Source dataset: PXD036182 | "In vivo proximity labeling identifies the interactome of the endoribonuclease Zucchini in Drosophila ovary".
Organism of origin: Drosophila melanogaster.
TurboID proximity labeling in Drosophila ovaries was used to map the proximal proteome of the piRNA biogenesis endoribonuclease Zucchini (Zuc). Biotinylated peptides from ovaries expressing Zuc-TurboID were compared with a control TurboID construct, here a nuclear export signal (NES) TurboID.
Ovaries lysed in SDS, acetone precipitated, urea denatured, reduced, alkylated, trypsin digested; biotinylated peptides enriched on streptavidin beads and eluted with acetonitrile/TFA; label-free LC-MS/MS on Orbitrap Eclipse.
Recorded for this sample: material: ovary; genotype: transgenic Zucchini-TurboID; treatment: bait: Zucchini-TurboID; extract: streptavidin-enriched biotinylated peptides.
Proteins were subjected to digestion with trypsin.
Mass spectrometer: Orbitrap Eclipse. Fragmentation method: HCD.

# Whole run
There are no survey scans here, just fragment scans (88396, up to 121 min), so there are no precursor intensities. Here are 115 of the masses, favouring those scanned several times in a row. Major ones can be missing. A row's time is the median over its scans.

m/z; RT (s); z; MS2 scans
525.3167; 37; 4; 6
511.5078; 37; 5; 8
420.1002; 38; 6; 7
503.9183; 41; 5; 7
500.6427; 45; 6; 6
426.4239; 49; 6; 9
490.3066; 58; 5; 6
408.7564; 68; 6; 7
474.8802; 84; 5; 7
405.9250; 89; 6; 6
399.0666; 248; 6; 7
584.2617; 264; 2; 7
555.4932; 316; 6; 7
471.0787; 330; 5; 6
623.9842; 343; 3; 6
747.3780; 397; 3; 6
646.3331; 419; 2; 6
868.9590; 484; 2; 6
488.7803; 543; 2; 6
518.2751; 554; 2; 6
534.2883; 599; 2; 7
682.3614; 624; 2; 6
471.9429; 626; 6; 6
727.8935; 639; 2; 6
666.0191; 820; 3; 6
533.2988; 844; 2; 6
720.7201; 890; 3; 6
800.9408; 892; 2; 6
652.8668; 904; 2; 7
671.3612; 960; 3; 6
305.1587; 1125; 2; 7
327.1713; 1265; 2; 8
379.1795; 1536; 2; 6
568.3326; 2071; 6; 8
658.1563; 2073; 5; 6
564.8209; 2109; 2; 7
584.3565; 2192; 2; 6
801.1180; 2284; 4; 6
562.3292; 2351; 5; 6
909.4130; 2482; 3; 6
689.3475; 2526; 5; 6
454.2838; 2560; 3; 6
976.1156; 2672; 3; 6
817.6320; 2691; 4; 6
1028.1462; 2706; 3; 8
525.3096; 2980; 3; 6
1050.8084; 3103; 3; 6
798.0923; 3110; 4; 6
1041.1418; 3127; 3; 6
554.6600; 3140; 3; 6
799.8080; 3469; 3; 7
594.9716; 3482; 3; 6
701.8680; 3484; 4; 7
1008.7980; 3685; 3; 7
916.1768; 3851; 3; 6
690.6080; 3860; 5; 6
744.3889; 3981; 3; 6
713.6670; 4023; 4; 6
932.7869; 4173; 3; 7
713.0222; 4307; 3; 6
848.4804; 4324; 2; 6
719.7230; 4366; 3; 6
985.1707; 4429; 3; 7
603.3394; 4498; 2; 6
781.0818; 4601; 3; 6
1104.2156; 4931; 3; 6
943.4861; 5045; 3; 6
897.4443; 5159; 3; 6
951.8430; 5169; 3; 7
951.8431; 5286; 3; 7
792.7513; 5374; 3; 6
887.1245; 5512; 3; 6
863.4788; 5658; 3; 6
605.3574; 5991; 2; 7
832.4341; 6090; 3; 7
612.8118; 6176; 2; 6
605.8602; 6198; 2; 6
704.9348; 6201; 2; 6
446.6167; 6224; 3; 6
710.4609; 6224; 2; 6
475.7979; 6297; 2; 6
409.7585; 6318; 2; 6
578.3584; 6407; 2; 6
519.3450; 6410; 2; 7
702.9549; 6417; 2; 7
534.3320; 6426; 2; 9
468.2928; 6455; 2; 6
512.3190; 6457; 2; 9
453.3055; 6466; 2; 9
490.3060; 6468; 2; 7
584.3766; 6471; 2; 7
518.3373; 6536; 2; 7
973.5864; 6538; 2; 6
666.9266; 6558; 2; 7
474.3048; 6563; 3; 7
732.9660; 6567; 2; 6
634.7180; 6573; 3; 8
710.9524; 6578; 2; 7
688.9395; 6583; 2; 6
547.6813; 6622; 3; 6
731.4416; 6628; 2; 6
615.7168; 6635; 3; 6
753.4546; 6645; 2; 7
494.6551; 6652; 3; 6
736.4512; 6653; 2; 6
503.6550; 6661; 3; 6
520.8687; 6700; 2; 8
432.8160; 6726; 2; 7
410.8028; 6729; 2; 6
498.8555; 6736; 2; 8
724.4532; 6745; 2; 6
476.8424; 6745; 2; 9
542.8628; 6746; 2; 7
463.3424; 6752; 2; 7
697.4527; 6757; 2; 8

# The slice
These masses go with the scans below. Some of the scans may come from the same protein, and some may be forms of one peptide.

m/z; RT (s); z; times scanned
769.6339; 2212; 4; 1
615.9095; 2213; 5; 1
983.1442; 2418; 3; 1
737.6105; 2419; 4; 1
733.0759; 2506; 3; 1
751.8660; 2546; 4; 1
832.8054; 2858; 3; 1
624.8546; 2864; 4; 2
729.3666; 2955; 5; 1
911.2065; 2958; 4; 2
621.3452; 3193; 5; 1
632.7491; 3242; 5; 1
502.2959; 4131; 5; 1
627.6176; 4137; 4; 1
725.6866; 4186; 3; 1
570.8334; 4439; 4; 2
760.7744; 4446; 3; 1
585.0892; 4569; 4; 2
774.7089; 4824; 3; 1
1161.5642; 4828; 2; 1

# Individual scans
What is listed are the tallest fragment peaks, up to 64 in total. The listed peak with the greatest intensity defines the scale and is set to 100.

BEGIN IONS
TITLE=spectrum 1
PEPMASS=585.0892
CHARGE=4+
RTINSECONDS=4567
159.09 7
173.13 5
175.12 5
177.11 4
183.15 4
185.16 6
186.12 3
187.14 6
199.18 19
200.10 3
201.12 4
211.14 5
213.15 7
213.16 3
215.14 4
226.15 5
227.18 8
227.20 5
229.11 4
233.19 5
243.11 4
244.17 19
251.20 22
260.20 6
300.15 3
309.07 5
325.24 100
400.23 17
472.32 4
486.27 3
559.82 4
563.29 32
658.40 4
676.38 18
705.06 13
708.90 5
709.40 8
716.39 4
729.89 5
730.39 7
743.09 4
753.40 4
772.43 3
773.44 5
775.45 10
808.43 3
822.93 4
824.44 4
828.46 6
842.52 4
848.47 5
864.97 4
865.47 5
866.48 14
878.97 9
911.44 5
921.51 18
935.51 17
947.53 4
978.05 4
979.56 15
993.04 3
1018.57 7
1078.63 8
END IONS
Suggested sequence: GKLPIVNQAGELVAMIARTDLK
Estimated confidence: high, 90%
Peak annotations: y9 1018.57 | y2 260.20 | y16++ 865.47 | y13++ 708.90 | y8 947.53 | b2 186.12
Probable co-eluting peptide: IPMPNLSLIVLYGPAR, charge 3, m/z 585.34; its peaks: y1 175.12 | b2 211.14 | y4 400.23 | y5 563.29 | y6 676.38 | b7 753.40 | y7 775.45 | b8 866.48 | b9 979.56 | b10 1078.63

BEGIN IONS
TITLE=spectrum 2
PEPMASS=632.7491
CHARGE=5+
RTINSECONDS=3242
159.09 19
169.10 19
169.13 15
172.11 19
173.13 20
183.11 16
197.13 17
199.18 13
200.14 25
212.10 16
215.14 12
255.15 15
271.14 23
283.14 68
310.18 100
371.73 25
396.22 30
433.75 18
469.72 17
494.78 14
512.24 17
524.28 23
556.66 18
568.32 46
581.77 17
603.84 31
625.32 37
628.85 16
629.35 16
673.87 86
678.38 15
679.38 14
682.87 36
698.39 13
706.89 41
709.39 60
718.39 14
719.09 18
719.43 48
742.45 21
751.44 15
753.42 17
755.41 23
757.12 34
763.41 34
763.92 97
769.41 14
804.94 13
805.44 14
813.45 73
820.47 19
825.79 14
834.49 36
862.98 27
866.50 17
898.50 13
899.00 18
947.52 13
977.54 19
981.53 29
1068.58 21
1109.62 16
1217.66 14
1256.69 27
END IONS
Suggested sequence: (cam)-PQLQKPAPAFAGTAVVNGVFKDIKLSDYK
Estimated confidence: moderate, 70%
Other contenders: something unlisted [very low, 30%]
Peak annotations: y2 310.18 | y13++ 763.92 | b13-H2O++ 673.87 | y14++ 813.45 | b2 283.14 | b14-H2O++ 709.39 | b10++ 568.32 | y12++ 706.89 | y5 625.32 | b13++ 682.87 | b11++ 603.84 | b3 396.22 | y8 981.53 | y15++ 862.98 | y10 1256.69 | b4 524.28 | internal VNG 271.14 | y13-NH3++ 755.41 | internal PA 169.10 | b7 820.47 | y18++ 977.54 | y7++ 433.75 | y16++ isotope 899.00 | y7 866.50 | y6 753.42 | y4 512.24 | p-NH3^5 629.35 | y9 1109.62 | y10++ 628.85 | a2 255.15 | y11++ 678.38 | b14++ 718.39 | y14-NH3++ isotope 805.44 | b9++ 494.78 | y16++ 898.50 | y14-NH3++ 804.94

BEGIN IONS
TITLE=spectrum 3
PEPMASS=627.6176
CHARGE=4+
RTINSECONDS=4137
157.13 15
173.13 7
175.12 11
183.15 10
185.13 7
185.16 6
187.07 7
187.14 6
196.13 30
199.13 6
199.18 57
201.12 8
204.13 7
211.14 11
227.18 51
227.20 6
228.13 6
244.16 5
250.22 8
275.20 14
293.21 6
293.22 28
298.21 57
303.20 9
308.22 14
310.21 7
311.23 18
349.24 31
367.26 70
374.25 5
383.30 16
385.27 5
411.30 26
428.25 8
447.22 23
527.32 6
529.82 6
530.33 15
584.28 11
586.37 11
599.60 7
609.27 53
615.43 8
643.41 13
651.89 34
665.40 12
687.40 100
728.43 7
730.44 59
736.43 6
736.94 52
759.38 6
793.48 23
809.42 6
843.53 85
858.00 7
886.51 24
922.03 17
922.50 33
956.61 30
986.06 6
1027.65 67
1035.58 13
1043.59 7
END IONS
Suggested sequence: LPIVNQAGELVAMIARTDLKKAR
Estimated confidence: very high, 99%
Peak annotations: y12++ 687.40 | y13++ 736.94 | y11++ 651.89 | b9 922.50 | y16++ 886.51 | y14++ 793.48 | y17++ 922.03 | y5++ 308.22 | b10 1035.58 | b6 665.40 | y10++ 586.37 | b2 211.14 | y1 175.12 | a2 183.15 | y5 615.43 | internal PIV 310.21 | y13-NH3++ 728.43 | y15++ 858.00 | b7 736.43 | y9++ 529.82 | y18++ 986.06 | y3 374.25

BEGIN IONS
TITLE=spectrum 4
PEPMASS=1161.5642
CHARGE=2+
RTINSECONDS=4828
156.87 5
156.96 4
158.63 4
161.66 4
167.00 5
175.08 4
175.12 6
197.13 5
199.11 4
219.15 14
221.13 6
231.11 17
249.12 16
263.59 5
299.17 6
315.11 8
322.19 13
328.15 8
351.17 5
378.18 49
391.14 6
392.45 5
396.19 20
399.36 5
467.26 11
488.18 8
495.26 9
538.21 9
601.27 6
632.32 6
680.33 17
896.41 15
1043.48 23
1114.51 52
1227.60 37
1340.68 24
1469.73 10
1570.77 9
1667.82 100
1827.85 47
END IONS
Suggested sequence: FTFVC(cam)PTEIIAFSESAAEFR
Estimated confidence: very high, 99%
Peak annotations: y15 1667.82 | y10 1114.51 | b3-H2O 378.18 | y16 1827.85 | y11 1227.60 | y12 1340.68 | y9 1043.48 | b3 396.19 | b2-H2O 231.11 | y6 680.33 | b2 249.12 | y8 896.41 | y2 322.19 | a4 467.26 | y13 1469.73 | y14 1570.77 | b4 495.26 | internal C(cam)PTE 488.18 | internal PTE 328.15 | y1 175.12 | a2 221.13 | internal PT 199.11

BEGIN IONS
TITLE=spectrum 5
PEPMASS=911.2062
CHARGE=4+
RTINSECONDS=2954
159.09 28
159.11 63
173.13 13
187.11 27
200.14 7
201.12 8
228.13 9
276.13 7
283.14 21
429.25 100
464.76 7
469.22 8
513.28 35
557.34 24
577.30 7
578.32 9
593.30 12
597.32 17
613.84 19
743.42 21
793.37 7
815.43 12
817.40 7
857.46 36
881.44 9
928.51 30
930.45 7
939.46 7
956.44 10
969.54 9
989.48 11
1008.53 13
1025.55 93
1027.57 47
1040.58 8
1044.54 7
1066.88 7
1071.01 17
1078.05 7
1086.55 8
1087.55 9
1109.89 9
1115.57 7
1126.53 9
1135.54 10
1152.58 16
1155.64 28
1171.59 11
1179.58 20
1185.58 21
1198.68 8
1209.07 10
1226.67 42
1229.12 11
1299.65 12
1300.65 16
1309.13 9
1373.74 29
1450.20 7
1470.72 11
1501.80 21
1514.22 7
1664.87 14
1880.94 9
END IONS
Suggested sequence: SVEETLRLVQAFQYTDKYGEVC(cam)PANWKPGQK
Estimated confidence: very high, 99%
Peak annotations: y4 429.25 | y9 1025.55 | a2 159.11 | b9 1027.57 | b11 1226.67 | y7 857.46 | y9++ 513.28 | b8 928.51 | b12 1373.74 | b10 1155.64 | immonium W 159.09 | b2 187.11 | y5 557.34 | y10 1185.58 | y6 743.42 | b13 1501.80 | internal PAN 283.14 | b20++ 1179.58 | b11++ 613.84 | internal PANWK 597.32 | y18++ 1071.01 | y29+++ 1152.58 | b14 1664.87 | y9-NH3 1008.53 | b7 815.43 | y10++ 593.30 | b21++ 1229.12 | y13 1470.72 | y17++ 989.48 | b10++ 578.32 | b22++ 1309.13 | y15++ 881.44 | internal VQ 228.13 | b16 1880.94 | y19-NH3++ 1126.53 | a11 1198.68 | b18++ 1086.55 | internal PANW 469.22 | b25++ 1450.20 | y16-NH3++ 930.45 | internal VQ-CO 200.14 | b8++ 464.76 | y14++ 817.40 | b18-NH3++ 1078.05 | internal FQ 276.13

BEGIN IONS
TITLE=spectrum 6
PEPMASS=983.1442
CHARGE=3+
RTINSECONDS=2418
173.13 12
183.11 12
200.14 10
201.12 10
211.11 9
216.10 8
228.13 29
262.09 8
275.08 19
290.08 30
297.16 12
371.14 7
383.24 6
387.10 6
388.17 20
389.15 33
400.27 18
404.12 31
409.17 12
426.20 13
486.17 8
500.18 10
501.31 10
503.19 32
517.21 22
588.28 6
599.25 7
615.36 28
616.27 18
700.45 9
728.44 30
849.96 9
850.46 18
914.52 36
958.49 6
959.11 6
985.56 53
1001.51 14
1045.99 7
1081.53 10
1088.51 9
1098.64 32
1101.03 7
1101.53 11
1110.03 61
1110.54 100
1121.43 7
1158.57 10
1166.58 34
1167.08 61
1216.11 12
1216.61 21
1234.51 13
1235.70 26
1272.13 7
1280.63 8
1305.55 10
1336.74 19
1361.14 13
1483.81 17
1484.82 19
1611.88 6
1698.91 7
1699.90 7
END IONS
Suggested sequence: INC(cam)EVIGC(cam)STDSQFTHLAWINTPRK
Estimated confidence: very high, 99%
Peak annotations: y19++ isotope 1110.54 | y20++ isotope 1167.08 | y19++ 1110.03 | y8 985.56 | y7 914.52 | y20++ 1166.58 | internal C(cam)EV 389.15 | y9 1098.64 | internal NC(cam)EV 503.19 | internal NC(cam)E 404.12 | y6 728.44 | internal C(cam)E 290.08 | b2 228.13 | y5 615.36 | y10 1235.70 | b4 517.21 | y21++ isotope 1216.61 | b3 388.17 | y12 isotope 1484.82 | internal NC(cam) 275.08 | y11 1336.74 | y3 400.27 | y14++ isotope 850.46 | b5 616.27 | y12 1483.81 | y17++ 1001.51 | y21++ 1216.11 | y19-NH3++ 1101.53 | y18++ 1081.53 | b4-NH3 500.18 | a2 200.14 | y4 501.31 | b2-NH3 211.11 | y14++ 849.96 | y22++ 1280.63 | internal SQ 216.10 | internal C(cam)E-CO 262.09 | b5-NH3 599.25 | y19-H2O++ 1101.03 | b3-NH3 371.14 | y22-NH3++ 1272.13 | y14 1698.91 | y3-NH3 383.24 | y13 1611.88 | a5 588.28

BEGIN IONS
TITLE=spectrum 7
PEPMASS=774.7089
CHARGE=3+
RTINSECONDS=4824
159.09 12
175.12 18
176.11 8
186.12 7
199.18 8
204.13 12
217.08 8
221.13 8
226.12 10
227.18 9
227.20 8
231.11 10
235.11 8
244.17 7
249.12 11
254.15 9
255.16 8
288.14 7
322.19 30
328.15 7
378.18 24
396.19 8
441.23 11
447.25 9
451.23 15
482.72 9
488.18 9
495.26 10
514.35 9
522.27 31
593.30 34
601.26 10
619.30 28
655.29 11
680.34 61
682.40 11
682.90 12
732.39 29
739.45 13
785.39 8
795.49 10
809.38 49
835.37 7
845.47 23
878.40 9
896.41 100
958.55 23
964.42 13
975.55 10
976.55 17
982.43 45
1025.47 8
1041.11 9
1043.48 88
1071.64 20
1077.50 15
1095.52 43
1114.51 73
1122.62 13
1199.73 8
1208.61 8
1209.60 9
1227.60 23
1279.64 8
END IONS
Same neutral mass as scan 4, at another charge and at about the same time. Recurring here: that scan's b4, y1, y2, y6, y8, y9, y10 and y11.
Suggested sequence: FTFVC(cam)PTEIIAFSESAAEFR
Estimated confidence: very high, 99%
Peak annotations: y8 896.41 | y9 1043.48 | y10 1114.51 | y6 680.34 | y7 809.38 | b8 982.43 | b9 1095.52 | y5 593.30 | y4 522.27 | y2 322.19 | b3-H2O 378.18 | y11 1227.60 | y1 175.12 | y3 451.23 | b9-H2O 1077.50 | b8-H2O 964.42 | internal PTEI 441.23 | b2 249.12 | b5 655.29 | b4 495.26 | y3++ 226.12 | b2-H2O 231.11 | y11-H2O 1209.60 | internal II 227.18 | y8-H2O 878.40 | internal C(cam)PTE 488.18 | b11 1279.64 | internal FS 235.11 | y9-H2O 1025.47 | a2 221.13 | b3 396.19 | internal II-CO 199.18 | b10 1208.61 | internal SE 217.08 | internal PTE 328.15 | b7-H2O 835.37

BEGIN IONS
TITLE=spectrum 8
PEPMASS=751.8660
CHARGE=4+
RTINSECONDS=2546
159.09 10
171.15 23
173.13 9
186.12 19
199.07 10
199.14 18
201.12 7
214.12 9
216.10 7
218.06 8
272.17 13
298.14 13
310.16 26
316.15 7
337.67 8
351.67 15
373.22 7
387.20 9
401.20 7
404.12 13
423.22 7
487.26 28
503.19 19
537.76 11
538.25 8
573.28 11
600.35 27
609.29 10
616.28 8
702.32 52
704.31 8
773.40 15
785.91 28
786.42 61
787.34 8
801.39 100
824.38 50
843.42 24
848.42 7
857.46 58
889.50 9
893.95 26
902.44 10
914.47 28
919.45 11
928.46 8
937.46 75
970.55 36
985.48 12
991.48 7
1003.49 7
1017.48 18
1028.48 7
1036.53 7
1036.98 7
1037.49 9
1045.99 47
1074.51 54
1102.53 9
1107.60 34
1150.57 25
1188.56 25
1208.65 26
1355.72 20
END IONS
Suggested sequence: K(cam)INC(cam)EVIGC(cam)STDSQFTHLAWINTPR
Estimated confidence: low, 55%
Other contenders: (cam)-KINC(cam)EVIGC(cam)STDSQFTHLAWINTPR [very low, 35%]
Same sequence; the site is what is uncertain.
Peak annotations (first sequence): b6 801.39 | y16++ 937.46 | y6 786.42 | y7 857.46 | b5 702.32 | y18++ 1045.99 | y8 970.55 | y9 1107.60 | y13++ 785.91 | b7 914.47 | y4 487.26 | y5 600.35 | y10 1208.65 | y15++ 893.95 | y14++ 843.42 | y11 1355.72 | internal NC(cam)EV 503.19 | y17++ 1017.48 | b5++ 351.67 | a6 773.40 | internal NC(cam)E 404.12 | y2 272.17 | b4 573.28 | immonium W 159.09 | y19++ 1102.53 | y18-H2O++ isotope 1037.49 | y16-H2O++ 928.46 | internal GC(cam) 218.06 | internal SQ 216.10 | y3 373.22 | y18-H2O++ 1036.98 | b6++ 401.20

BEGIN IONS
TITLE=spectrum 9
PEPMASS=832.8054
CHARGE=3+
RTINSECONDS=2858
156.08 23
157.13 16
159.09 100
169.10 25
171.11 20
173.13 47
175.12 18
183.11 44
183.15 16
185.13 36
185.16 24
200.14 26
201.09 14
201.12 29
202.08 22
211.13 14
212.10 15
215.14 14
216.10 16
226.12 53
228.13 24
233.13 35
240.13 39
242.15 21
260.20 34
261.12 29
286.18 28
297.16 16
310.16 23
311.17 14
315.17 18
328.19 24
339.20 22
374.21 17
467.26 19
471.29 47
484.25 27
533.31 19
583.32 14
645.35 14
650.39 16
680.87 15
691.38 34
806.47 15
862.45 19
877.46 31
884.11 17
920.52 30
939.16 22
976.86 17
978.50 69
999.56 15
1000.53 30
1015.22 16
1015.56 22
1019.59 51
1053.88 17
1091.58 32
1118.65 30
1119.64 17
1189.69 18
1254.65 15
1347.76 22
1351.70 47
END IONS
Suggested sequence: PQLQKPAPAFAGTAVVNGVFKDIK
Estimated confidence: high, 90%
Peak annotations: b2 226.12 | y9 1019.59 | internal APA 240.13 | y2 260.20 | y10 1118.65 | y8 920.52 | internal PAPAF 484.25 | y13 1347.76 | b3 339.20 | b4 467.26 | y11 1189.69 | y5 650.39 | b14-H2O++ 680.87 | y7 806.47 | b13-H2O++ 645.35
Probable co-eluting peptide: IAEPYITWGYPNLK, charge 2, m/z 832.94; its peaks: b2 185.13 | y4 471.29 | y6 691.38 | y7 877.46 | y8 978.50 | y9 1091.58 | y10 1254.65 | y11 1351.70

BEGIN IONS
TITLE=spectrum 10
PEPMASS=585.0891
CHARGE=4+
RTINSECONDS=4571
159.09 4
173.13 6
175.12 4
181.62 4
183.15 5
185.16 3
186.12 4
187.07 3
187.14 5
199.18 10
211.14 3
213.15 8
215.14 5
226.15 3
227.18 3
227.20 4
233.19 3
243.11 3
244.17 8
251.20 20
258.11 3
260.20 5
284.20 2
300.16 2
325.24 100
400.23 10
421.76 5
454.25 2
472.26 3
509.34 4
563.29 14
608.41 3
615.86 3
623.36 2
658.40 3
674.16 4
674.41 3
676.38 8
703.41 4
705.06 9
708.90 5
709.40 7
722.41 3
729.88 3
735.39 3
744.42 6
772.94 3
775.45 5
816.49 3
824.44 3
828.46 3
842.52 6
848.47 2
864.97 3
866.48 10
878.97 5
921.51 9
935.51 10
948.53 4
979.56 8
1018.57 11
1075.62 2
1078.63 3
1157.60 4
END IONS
Same precursor as scan 1 and at about the same time. Recurring here: scan 1's b2, y2, y9 and y13++.
Suggested sequence: GKLPIVNQAGELVAMIARTDLK
Estimated confidence: high, 90%
Peak annotations: y9 1018.57 | y13++ isotope 709.40 | y14++ 744.42 | y2 260.20 | y13++ 708.90 | b5 509.34 | b2 186.12 | y6 703.41 | y11++ 615.86 | b6 608.41 | y7 816.49
Probable co-eluting peptide: IPMPNLSLIVLYGPAR, charge 3, m/z 585.34; its peaks: y1 175.12 | b2 211.14 | y4 400.23 | y5 563.29 | y6 676.38 | y7 775.45 | b8 866.48 | b9 979.56 | b10 1078.63

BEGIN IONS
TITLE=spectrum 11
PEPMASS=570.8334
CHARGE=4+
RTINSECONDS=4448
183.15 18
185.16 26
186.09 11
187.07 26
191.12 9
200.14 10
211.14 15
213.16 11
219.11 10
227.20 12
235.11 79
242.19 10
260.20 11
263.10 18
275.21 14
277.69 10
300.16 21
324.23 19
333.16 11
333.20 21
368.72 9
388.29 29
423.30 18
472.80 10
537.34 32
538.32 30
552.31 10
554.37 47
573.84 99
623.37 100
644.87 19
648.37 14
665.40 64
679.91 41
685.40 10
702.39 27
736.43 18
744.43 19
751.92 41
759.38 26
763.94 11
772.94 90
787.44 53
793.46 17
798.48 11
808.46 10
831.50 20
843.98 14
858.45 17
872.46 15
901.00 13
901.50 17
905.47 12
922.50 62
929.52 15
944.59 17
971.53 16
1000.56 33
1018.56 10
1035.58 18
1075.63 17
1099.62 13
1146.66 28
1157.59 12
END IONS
Compared with scan 3, this peptide measures about 227.14 Da lighter. Recurring here: that scan's b2, b6, b7, b9 and b10. Moved by the same mass, divided by the ion's charge: scan 3's y5 to 388.29 (y3 here), y10++ to 472.80 (y8++ here), y11++ to 538.32 (y9++ here), y12++ to 573.84 (y10++ here), y13++ to 623.37 (y11++ here).
Suggested sequence: LPIVNQAGELVAMIARTDLKK
Estimated confidence: moderate, 75%
Other contenders: PLIVNQAGELVAMIARTDLKK [very low, 20%]
The order of two neighbouring residues is in doubt.
Peak annotations (first sequence): y11++ 623.37 | y10++ 573.84 | y14++ 772.94 | b6 665.40 | b9 922.50 | y12++ 679.91 | b5 537.34 | y9++ 538.32 | y3 388.29 | y10 1146.66 | internal IV-CO 185.16 | internal GE 187.07 | internal GEL 300.16 | y7 831.50 | y13++ 744.43 | b3 324.23 | b7 736.43 | b4 423.30 | a2 183.15 | b10 1035.58 | b8 793.46 | y9 1075.63 | y8 944.59 | y17++ 929.52 | b2 211.14 | b6-NH3 648.37 | y2 275.21 | b9-NH3 905.47 | internal IV 213.16 | y14-H2O++ 763.94 | internal PIVNQ 552.31 | y15++ 808.46 | internal LK 242.19 | y8++ 472.80 | b10-NH3 1018.56

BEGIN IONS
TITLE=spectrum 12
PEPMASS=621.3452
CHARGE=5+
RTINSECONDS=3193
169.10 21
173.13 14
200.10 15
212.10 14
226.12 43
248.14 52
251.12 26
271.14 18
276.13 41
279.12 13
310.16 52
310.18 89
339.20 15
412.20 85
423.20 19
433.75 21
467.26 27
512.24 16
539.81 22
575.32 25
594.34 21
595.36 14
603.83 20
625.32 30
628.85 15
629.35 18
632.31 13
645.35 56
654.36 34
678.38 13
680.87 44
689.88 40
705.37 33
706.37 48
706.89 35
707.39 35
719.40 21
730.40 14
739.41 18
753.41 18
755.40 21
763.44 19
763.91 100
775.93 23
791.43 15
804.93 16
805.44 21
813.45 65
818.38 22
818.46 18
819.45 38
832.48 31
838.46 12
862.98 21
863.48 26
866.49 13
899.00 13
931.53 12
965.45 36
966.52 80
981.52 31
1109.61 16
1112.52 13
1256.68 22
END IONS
Relative to scan 9, this peptide measures about 606.30 Da heavier. Shared peaks include that scan's b2, b3 and b4. Moved by the same mass: that scan's y2 to 866.49 (y7 here), y5 to 1256.68 (y10 here).
Suggested sequence: PQLQKPAPAFAGTAVVNGVFKDIKLSDYK
Estimated confidence: very high, 99%
Peak annotations: y13++ 763.91 | y2 310.18 | y14++ 813.45 | b13-H2O++ 645.35 | b14-H2O++ 680.87 | b2 226.12 | internal FAG 276.13 | b14++ 689.88 | y12++ isotope 707.39 | y12++ 706.89 | b13++ 654.36 | y8 981.52 | y5 625.32 | b4 467.26 | y15++ isotope 863.48 | b11++ 575.32 | b10++ 539.81 | y10 1256.68 | y13-NH3++ 755.40 | y7++ 433.75 | y14-NH3++ isotope 805.44 | internal PA 169.10 | y15++ 862.98 | b12++ 603.83 | b7 763.44 | y6 753.41 | b15++ 739.41 | internal VNG 271.14 | y10++ isotope 629.35 | y14-NH3++ 804.93 | y4 512.24 | y9 1109.61 | b3 339.20 | y10++ 628.85 | b15-H2O++ 730.40 | b5 595.36 | y7 866.49 | y11++ 678.38 | b9 931.53

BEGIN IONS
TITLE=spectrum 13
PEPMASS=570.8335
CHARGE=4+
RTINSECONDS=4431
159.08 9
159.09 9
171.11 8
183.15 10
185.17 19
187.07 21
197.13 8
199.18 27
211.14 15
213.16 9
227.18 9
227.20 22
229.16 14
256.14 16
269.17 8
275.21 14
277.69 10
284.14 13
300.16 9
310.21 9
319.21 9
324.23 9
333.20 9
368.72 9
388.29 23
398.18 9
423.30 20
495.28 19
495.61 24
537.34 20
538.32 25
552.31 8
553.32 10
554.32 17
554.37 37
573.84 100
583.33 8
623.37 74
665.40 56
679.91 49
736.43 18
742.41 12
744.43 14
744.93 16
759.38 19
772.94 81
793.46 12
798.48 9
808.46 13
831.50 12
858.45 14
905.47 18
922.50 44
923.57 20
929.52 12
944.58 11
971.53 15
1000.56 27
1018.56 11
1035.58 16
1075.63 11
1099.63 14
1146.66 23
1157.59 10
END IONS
Compared with scan 3, this peptide measures about 227.14 Da lighter. The peaks in common include that scan's b2, b6, b7, b9 and b10. Shifted by that mass, divided by the ion's charge: scan 3's y5 to 388.29 (y3 here), y11++ to 538.32 (y9++ here), y12++ to 573.84 (y10++ here), y13++ to 623.37 (y11++ here), y14++ to 679.91 (y12++ here).
Suggested sequence: LPIVNQAGELVAMIARTDLKK
Estimated confidence: moderate, 70%
Other contenders: PLIVNQAGELVAMIARTDLKK [very low, 30%]
The order of two neighbouring residues is in doubt.
Peak annotations (first sequence): y10++ 573.84 | y14++ 772.94 | y11++ 623.37 | b6 665.40 | y12++ 679.91 | b9 922.50 | y9++ 538.32 | y3 388.29 | y10 1146.66 | internal GE 187.07 | b5 537.34 | b4 423.30 | internal IV-CO 185.17 | b9-NH3 905.47 | b7 736.43 | b10 1035.58 | y13++ isotope 744.93 | b2 211.14 | y2 275.21 | y13++ 744.43 | y15++ 808.46 | y17++ 929.52 | b8 793.46 | y7 831.50 | y9 1075.63 | y8 944.58 | b10-NH3 1018.56 | a2 183.15 | b3 324.23 | internal GEL 300.16 | internal PIV 310.21 | internal IV 213.16 | internal GE-CO 159.08 | internal PIVNQ 552.31 | internal VA 171.11

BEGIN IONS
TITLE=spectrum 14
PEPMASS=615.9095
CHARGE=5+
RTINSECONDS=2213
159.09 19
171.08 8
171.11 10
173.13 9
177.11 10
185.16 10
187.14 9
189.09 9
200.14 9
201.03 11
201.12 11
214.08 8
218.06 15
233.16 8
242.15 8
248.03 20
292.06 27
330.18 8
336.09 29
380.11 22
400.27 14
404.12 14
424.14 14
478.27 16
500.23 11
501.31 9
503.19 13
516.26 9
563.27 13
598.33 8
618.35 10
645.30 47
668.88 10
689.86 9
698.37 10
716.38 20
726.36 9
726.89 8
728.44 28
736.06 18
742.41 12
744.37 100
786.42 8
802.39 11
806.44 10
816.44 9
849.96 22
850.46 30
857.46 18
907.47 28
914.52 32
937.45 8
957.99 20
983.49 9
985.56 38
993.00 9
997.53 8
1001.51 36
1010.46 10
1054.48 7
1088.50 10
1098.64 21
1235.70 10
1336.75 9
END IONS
Relative to scan 6, this peptide measures about 128.10 Da heavier. Shared peaks include that scan's y6, y7, y8, y9, y10, y11, y14++ and y17++. Moved by the same mass: that scan's b3 to 516.26 (b4 here), b4 to 645.30 (b5 here), b5 to 744.37 (b6 here).
Suggested sequence: KINC(cam)EVIGC(cam)STDSQFTHLAWINTPRK
Estimated confidence: very high, 99%
Peak annotations: b6 744.37 | b5 645.30 | y8 985.56 | y17++ 1001.51 | y7 914.52 | y14++ isotope 850.46 | y15++ 907.47 | y6 728.44 | y14++ 849.96 | y9 1098.64 | a6 716.38 | y16++ 957.99 | immonium W 159.09 | b7 857.46 | internal GC(cam) 218.06 | internal NC(cam)E 404.12 | y3 400.27 | internal NC(cam)EV 503.19 | y12++ 742.41 | y11++ 668.88 | y13++ 806.44 | y10 1235.70 | internal IG 171.11 | y10++ 618.35 | y4 501.31 | y17-NH3++ 993.00 | internal ST 189.09 | y11 1336.75 | b4 516.26 | b6-H2O 726.36 | internal ST-H2O 171.08 | y5-NH3 598.33

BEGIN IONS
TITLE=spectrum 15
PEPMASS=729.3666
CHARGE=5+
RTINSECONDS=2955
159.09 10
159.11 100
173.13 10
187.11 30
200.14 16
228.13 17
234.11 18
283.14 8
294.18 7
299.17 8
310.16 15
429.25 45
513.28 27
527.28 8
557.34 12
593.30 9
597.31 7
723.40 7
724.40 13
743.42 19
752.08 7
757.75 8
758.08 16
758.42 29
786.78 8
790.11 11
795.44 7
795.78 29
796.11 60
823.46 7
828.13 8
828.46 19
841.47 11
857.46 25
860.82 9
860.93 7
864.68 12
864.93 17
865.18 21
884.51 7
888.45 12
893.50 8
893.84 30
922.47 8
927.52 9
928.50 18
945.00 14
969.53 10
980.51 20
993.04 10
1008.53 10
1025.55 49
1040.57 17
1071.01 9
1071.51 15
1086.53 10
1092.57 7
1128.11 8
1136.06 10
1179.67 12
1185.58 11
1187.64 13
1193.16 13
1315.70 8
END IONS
Suggested sequence: SVEETLRLVQAFQYTDKYGEVC(cam)PANWKPGQK isolated at M+1
Estimated confidence: high, 85%
Other contenders: something unlisted [very low, 15%]
Peak annotations: a2 159.11 | y9 1025.55 | y4 429.25 | b2 187.11 | y9++ 513.28 | y7 857.46 | y6 743.42 | b8 928.50 | y18++ isotope 1071.51 | y5 557.34 | y10 1185.58 | y9-NH3 1008.53 | immonium W 159.09 | y18++ 1071.01 | y10++ 593.30 | internal PAN 283.14 | internal VQA 299.17 | internal PANWK 597.31

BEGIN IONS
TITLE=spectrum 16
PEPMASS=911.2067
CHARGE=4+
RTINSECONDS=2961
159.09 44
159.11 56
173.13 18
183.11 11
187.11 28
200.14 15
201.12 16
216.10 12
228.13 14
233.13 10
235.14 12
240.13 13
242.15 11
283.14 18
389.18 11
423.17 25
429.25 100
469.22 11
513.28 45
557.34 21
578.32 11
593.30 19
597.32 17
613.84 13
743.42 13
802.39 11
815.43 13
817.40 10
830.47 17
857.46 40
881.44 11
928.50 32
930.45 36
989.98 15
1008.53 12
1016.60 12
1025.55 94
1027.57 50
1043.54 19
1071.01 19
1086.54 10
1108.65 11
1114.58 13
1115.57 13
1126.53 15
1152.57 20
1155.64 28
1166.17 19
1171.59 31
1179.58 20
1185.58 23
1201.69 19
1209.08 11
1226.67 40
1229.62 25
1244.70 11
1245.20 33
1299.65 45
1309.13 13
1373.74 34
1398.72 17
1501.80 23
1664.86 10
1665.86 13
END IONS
The same precursor as scan 5 and at about the same time. Recurring here: scan 5's y7, y9, y9++, y10, y10++, y15++, y18++ and y29+++.
Suggested sequence: SVEETLRLVQAFQYTDKYGEVC(cam)PANWKPGQK
Estimated confidence: very high, 99%
Peak annotations: y4 429.25 | y9 1025.55 | a2 159.11 | b9 1027.57 | y9++ 513.28 | immonium W 159.09 | b11 1226.67 | y7 857.46 | b12 1373.74 | b8 928.50 | b10 1155.64 | b2 187.11 | y10 1185.58 | b13 1501.80 | y5 557.34 | b20++ 1179.58 | y29+++ 1152.57 | y10++ 593.30 | y18++ 1071.01 | internal PAN 283.14 | internal PANWK 597.32 | y19-NH3++ 1126.53 | internal VQ-CO 200.14 | internal VQ 228.13 | b7 815.43 | b11++ 613.84 | b22++ 1309.13 | b14 isotope 1665.86 | y6 743.42 | y9-NH3 1008.53 | y15++ 881.44 | internal PANW 469.22 | b10++ 578.32 | b14 1664.86

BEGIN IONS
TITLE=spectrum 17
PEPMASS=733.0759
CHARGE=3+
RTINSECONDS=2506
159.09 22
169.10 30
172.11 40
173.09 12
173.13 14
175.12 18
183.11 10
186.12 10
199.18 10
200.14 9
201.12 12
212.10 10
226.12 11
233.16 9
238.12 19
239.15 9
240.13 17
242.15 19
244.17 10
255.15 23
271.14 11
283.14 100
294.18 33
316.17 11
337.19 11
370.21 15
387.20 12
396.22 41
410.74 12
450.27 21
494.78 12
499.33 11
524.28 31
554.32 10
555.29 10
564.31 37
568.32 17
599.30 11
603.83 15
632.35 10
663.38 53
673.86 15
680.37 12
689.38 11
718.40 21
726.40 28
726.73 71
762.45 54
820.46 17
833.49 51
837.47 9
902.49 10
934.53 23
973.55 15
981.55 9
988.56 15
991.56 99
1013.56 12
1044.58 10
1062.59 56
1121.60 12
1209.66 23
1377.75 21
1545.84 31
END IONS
Suggested sequence: (cam)-PQLQKPAPAFAGTAVVNGVFK
Estimated confidence: moderate, 70%
Other contenders: something unlisted [very low, 30%]
Peak annotations: b2 283.14 | y10 991.56 | y11 1062.59 | y7 762.45 | y6 663.38 | y8 833.49 | b3 396.22 | y5 564.31 | y2 294.18 | y16 1545.84 | b4 524.28 | internal PA 169.10 | a2 255.15 | y9 934.53 | y12 1209.66 | y4 450.27 | y14 1377.75 | internal QL 242.15 | b7 820.46 | b10++ 568.32 | internal APA 240.13 | y10-H2O 973.55 | b13-H2O++ 673.86 | b11++ 603.83 | internal QLQ 370.21 | b9 988.56 | b7++ 410.74 | internal TA 173.09 | y14-H2O++ 680.37 | b9++ 494.78 | y20-NH3++ 1013.56 | internal APAF 387.20 | internal PAF 316.17 | internal PAPA 337.19 | internal VNG 271.14 | y14++ 689.38 | internal PAPAFA 555.29 | b12++ 632.35 | y11-H2O 1044.58 | y17++ 837.47

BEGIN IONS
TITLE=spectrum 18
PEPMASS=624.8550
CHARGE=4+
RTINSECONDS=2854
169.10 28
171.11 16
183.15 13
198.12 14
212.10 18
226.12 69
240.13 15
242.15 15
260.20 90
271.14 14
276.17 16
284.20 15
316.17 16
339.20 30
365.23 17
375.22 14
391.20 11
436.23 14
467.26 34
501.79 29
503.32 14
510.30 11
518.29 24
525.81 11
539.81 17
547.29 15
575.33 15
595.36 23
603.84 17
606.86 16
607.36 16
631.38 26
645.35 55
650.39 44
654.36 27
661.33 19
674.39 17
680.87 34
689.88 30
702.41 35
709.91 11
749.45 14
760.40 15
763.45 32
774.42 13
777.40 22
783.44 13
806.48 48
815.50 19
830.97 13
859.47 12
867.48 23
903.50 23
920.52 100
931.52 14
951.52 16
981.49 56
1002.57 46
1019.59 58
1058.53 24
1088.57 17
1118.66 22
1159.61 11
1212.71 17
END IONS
Same neutral mass as scan 9, at another charge and at about the same time. Shared peaks include scan 9's b3, b4, y2, y5, y7, y8, y9 and y10.
Suggested sequence: PQLQKPAPAFAGTAVVNGVFKDIK
Estimated confidence: very high, 99%
Peak annotations: y8 920.52 | y2 260.20 | b2 226.12 | y9 1019.59 | b13-H2O++ 645.35 | y7 806.48 | y9-NH3 1002.57 | y5 650.39 | b4 467.26 | b14-H2O++ 680.87 | b7 763.45 | b14++ 689.88 | b3 339.20 | y9-NH3++ 501.79 | internal PA 169.10 | b13++ 654.36 | y8-NH3 903.50 | b5 595.36 | y17++ 867.48 | y10 1118.66 | b12++ 603.84 | y13++ 674.39 | b10++ 539.81 | internal FK 276.17 | internal PAF 316.17 | internal AV 171.11 | y19++ 951.52 | b11++ 575.33 | internal APA 240.13 | internal QL 242.15 | a2 198.12 | y3 375.22 | y6 749.45 | internal VNG 271.14 | y4 503.32 | y15++ 783.44 | y14++ 709.91 | internal FKD 391.20 | y9++ 510.30

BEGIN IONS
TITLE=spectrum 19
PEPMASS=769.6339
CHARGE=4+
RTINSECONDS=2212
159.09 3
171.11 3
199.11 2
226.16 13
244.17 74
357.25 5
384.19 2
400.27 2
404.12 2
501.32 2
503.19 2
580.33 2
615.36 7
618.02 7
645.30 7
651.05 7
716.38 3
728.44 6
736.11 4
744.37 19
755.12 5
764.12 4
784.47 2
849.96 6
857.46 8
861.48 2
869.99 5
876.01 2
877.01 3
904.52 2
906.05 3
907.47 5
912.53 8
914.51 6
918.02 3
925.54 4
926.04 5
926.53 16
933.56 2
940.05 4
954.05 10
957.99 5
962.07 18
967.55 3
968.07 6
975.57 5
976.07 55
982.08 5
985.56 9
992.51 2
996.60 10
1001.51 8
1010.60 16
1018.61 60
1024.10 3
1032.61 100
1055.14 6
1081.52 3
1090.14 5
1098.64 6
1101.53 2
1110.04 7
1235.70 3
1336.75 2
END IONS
The same neutral mass as scan 14, in a different charge state and at about the same time. The peaks in common include that scan's y8, y9, y10, y11, y14++, y15++, y16++ and y17++.
Suggested sequence: KINC(cam)EVIGC(cam)STDSQFTHLAWINTPRK
Estimated confidence: very high, 98%
Peak annotations: b6 744.37 | y8 985.56 | y17++ 1001.51 | b7 857.46 | y5 615.36 | b5 645.30 | y19++ 1110.04 | y9 1098.64 | y14++ 849.96 | y6 728.44 | y7 914.51 | y15++ 907.47 | y16++ 957.99 | y10 1235.70 | immonium W 159.09 | y8-H2O 967.55 | a6 716.38 | y11 1336.75 | y17-H2O++ 992.51 | y19-NH3++ 1101.53 | y3 400.27 | y4 501.32

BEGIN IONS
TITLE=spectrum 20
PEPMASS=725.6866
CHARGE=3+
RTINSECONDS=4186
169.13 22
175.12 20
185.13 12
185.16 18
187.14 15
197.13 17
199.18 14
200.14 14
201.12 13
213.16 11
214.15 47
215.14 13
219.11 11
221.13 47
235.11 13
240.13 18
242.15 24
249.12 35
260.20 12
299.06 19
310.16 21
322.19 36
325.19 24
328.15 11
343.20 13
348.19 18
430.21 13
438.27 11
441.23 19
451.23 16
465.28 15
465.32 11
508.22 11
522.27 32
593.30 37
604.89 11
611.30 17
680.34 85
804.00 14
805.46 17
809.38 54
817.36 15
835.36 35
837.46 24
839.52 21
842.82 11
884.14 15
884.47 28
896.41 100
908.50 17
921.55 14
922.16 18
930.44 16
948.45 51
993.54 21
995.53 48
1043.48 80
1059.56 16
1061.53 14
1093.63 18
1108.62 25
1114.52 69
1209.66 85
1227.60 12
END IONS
Against scan 7, the neutral mass is about 147.07 Da lighter. Shared peaks include that scan's y4, y5, y6, y7, y8, y9, y10 and y11. Shifted by that mass: that scan's b3 to 249.12 (b2 here), b4 to 348.19 (b3 here), b5 to 508.22 (b4 here), b8 to 835.36 (b7 here), b9 to 948.45 (b8 here).
Suggested sequence: TFVC(cam)PTEIIAFSESAAEFR
Estimated confidence: very high, 99%
Peak annotations: y8 896.41 | y6 680.34 | y9 1043.48 | y10 1114.52 | y7 809.38 | b8 948.45 | a2 221.13 | y5 593.30 | y2 322.19 | b2 249.12 | b7 835.36 | y4 522.27 | y1 175.12 | internal PTEI 441.23 | b3 348.19 | b8-H2O 930.44 | y3 451.23 | b7-H2O 817.36 | b9 1061.53 | internal FS 235.11 | internal IA 185.13 | y11 1227.60 | internal PTE 328.15 | internal AF 219.11 | b4 508.22

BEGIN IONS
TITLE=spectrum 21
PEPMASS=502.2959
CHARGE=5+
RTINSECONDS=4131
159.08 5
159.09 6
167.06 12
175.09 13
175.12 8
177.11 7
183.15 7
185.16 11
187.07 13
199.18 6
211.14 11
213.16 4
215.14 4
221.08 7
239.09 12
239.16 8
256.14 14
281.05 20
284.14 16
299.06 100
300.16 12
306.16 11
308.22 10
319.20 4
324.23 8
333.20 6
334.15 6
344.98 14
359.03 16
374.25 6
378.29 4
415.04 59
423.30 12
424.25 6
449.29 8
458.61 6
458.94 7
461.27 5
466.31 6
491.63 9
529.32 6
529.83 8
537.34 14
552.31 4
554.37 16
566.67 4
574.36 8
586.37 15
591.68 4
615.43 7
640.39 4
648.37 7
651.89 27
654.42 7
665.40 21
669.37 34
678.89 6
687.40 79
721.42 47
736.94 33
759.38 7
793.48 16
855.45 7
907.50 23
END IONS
Same neutral mass as scan 3, at another charge and at about the same time. Recurring here: scan 3's y5, y5++, y9++, y10++, y11++, y12++, y13++ and y14++.
Suggested sequence: LPIVNQAGELVAMIARTDLKKAR
Estimated confidence: very high, 98%
Peak annotations: y12++ 687.40 | y13++ 736.94 | y11++ 651.89 | b6 665.40 | y14++ 793.48 | y10++ 586.37 | b5 537.34 | internal GEL 300.16 | b4 423.30 | b2 211.14 | y5++ 308.22 | y13+++ 491.63 | y9++ 529.83 | y1 175.12 | b3 324.23 | y12+++ isotope 458.94 | y5 615.43 | a2 183.15 | b6-NH3 648.37 | y12-NH3++ 678.89 | y14+++ 529.32 | internal PIVN 424.25 | y3 374.25 | y12+++ 458.61 | internal PIVNQ 552.31

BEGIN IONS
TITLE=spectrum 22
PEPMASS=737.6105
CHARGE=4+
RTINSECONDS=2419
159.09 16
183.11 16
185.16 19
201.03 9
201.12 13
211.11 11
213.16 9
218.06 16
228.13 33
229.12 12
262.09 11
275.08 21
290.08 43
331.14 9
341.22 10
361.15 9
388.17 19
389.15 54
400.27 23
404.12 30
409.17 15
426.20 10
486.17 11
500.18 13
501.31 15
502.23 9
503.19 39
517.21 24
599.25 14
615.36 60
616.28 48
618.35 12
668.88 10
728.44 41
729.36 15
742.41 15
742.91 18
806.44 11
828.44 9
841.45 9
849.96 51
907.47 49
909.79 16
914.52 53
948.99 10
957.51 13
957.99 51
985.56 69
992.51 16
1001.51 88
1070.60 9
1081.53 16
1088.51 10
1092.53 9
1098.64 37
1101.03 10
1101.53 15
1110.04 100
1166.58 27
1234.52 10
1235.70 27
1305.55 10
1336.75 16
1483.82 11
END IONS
The same neutral mass as scan 6, at another charge and at about the same time. Recurring here: that scan's y10, y11, y12, y14++, y17++, y18++, y19++ and y20++.
Suggested sequence: INC(cam)EVIGC(cam)STDSQFTHLAWINTPRK
Estimated confidence: very high, 99%
Peak annotations: y19++ 1110.04 | y17++ 1001.51 | y8 985.56 | y5 615.36 | internal C(cam)EV 389.15 | y7 914.52 | y16++ 957.99 | y14++ 849.96 | y15++ 907.47 | b5 616.28 | internal C(cam)E 290.08 | y6 728.44 | internal NC(cam)EV 503.19 | y9 1098.64 | b2 228.13 | internal NC(cam)E 404.12 | y10 1235.70 | y20++ 1166.58 | b4 517.21 | y3 400.27 | internal NC(cam) 275.08 | internal VI-CO 185.16 | b3 388.17 | y12++ isotope 742.91 | immonium W 159.09 | y11 1336.75 | y18++ 1081.53 | y17-H2O++ 992.51 | internal GC(cam) 218.06 | y4 501.31 | y12++ 742.41 | y19-NH3++ 1101.53 | b6 729.36 | b5-NH3 599.25 | b4-NH3 500.18 | internal EV-CO 201.12 | internal EV 229.12 | y10++ 618.35 | internal C(cam)E-CO 262.09 | b2-NH3 211.11 | y13++ 806.44 | y12 1483.82 | y11++ 668.88 | y19-H2O++ 1101.03 | y16-H2O++ 948.99 | internal C(cam)EVI 502.23 | y14-NH3++ 841.45 | internal IGC(cam) 331.14 | internal VI 213.16

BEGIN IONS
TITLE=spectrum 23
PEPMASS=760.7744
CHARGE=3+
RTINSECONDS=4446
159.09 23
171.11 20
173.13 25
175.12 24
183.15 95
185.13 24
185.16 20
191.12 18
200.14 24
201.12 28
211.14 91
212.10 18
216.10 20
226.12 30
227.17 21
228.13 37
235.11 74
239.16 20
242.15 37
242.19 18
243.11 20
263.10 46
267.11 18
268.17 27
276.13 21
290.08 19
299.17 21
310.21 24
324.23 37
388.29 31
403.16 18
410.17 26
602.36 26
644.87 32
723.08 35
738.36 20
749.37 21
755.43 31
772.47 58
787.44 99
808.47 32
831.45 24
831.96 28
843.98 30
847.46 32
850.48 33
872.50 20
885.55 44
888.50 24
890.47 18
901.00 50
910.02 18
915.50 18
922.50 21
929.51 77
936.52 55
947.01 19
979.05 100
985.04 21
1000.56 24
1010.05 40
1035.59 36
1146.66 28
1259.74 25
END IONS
Against scan 3, this peptide measures about 227.14 Da lighter. Shared peaks include scan 3's b2, b9 and b10. Moved by the same mass, divided by the ion's charge: that scan's y5 to 388.29 (y3 here), y17++ to 808.47 (y15++ here), y18++ to 872.50 (y16++ here).
Suggested sequence: LPIVNQAGELVAMIARTDLKK
Estimated confidence: high, 90%
Peak annotations: y18++ 979.05 | a2 183.15 | b2 211.14 | y17++ 929.51 | b3 324.23 | b10 1035.59 | y20+++ 723.08 | y15++ 808.47 | y3 388.29 | y10 1146.66 | internal PIV 310.21 | b9 922.50 | y16++ 872.50 | b18++ 947.01

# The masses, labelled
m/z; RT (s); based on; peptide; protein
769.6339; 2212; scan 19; KINC(cam)EVIGC(cam)STDSQFTHLAWINTPRK; Prx2
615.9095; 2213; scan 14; KINC(cam)EVIGC(cam)STDSQFTHLAWINTPRK; Prx2
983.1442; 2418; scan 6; INC(cam)EVIGC(cam)STDSQFTHLAWINTPRK; Prx2
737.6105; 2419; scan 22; INC(cam)EVIGC(cam)STDSQFTHLAWINTPRK; Prx2
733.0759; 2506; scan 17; (cam)-PQLQKPAPAFAGTAVVNGVFK (uncertain); Prx2, if the peptide is right
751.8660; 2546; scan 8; K(cam)INC(cam)EVIGC(cam)STDSQFTHLAWINTPR (site uncertain); Prx2
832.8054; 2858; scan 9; PQLQKPAPAFAGTAVVNGVFKDIK; Prx2
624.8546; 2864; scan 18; PQLQKPAPAFAGTAVVNGVFKDIK; Prx2
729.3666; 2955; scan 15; SVEETLRLVQAFQYTDKYGEVC(cam)PANWKPGQK isolated at M+1; Prx2
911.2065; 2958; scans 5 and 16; SVEETLRLVQAFQYTDKYGEVC(cam)PANWKPGQK; Prx2
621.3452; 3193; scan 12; PQLQKPAPAFAGTAVVNGVFKDIKLSDYK; Prx2
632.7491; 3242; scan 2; (cam)-PQLQKPAPAFAGTAVVNGVFKDIKLSDYK (uncertain); Prx2, if the peptide is right
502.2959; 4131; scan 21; LPIVNQAGELVAMIARTDLKKAR; ras
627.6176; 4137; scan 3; LPIVNQAGELVAMIARTDLKKAR; ras
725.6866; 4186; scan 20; TFVC(cam)PTEIIAFSESAAEFR; Prx2
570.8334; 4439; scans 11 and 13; LPIVNQAGELVAMIARTDLKK (uncertain); ras, if the peptide is right
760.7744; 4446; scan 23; LPIVNQAGELVAMIARTDLKK; ras
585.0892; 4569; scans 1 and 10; GKLPIVNQAGELVAMIARTDLK; ras
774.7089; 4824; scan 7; FTFVC(cam)PTEIIAFSESAAEFR; Prx2
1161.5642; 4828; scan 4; FTFVC(cam)PTEIIAFSESAAEFR; Prx2

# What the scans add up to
- Scans 1, 3, 10, 21 and 23: 3 peptides of Inosine-5'-monophosphate dehydrogenase (ras, Q07152). These scans cover residues 226-250 of its 537 residues. Scans 11 and 13 may belong here too.
- Scans 4, 5, 6, 7, 8, 9, 12, 14, 15, 16, 18, 19, 20 and 22: 8 peptides of Peroxiredoxin 2 (Prx2, Q9V3P0). These scans cover residues 2-30, 43-88 and 147-177 of its 194 residues. Scans 2 and 17 may belong here too.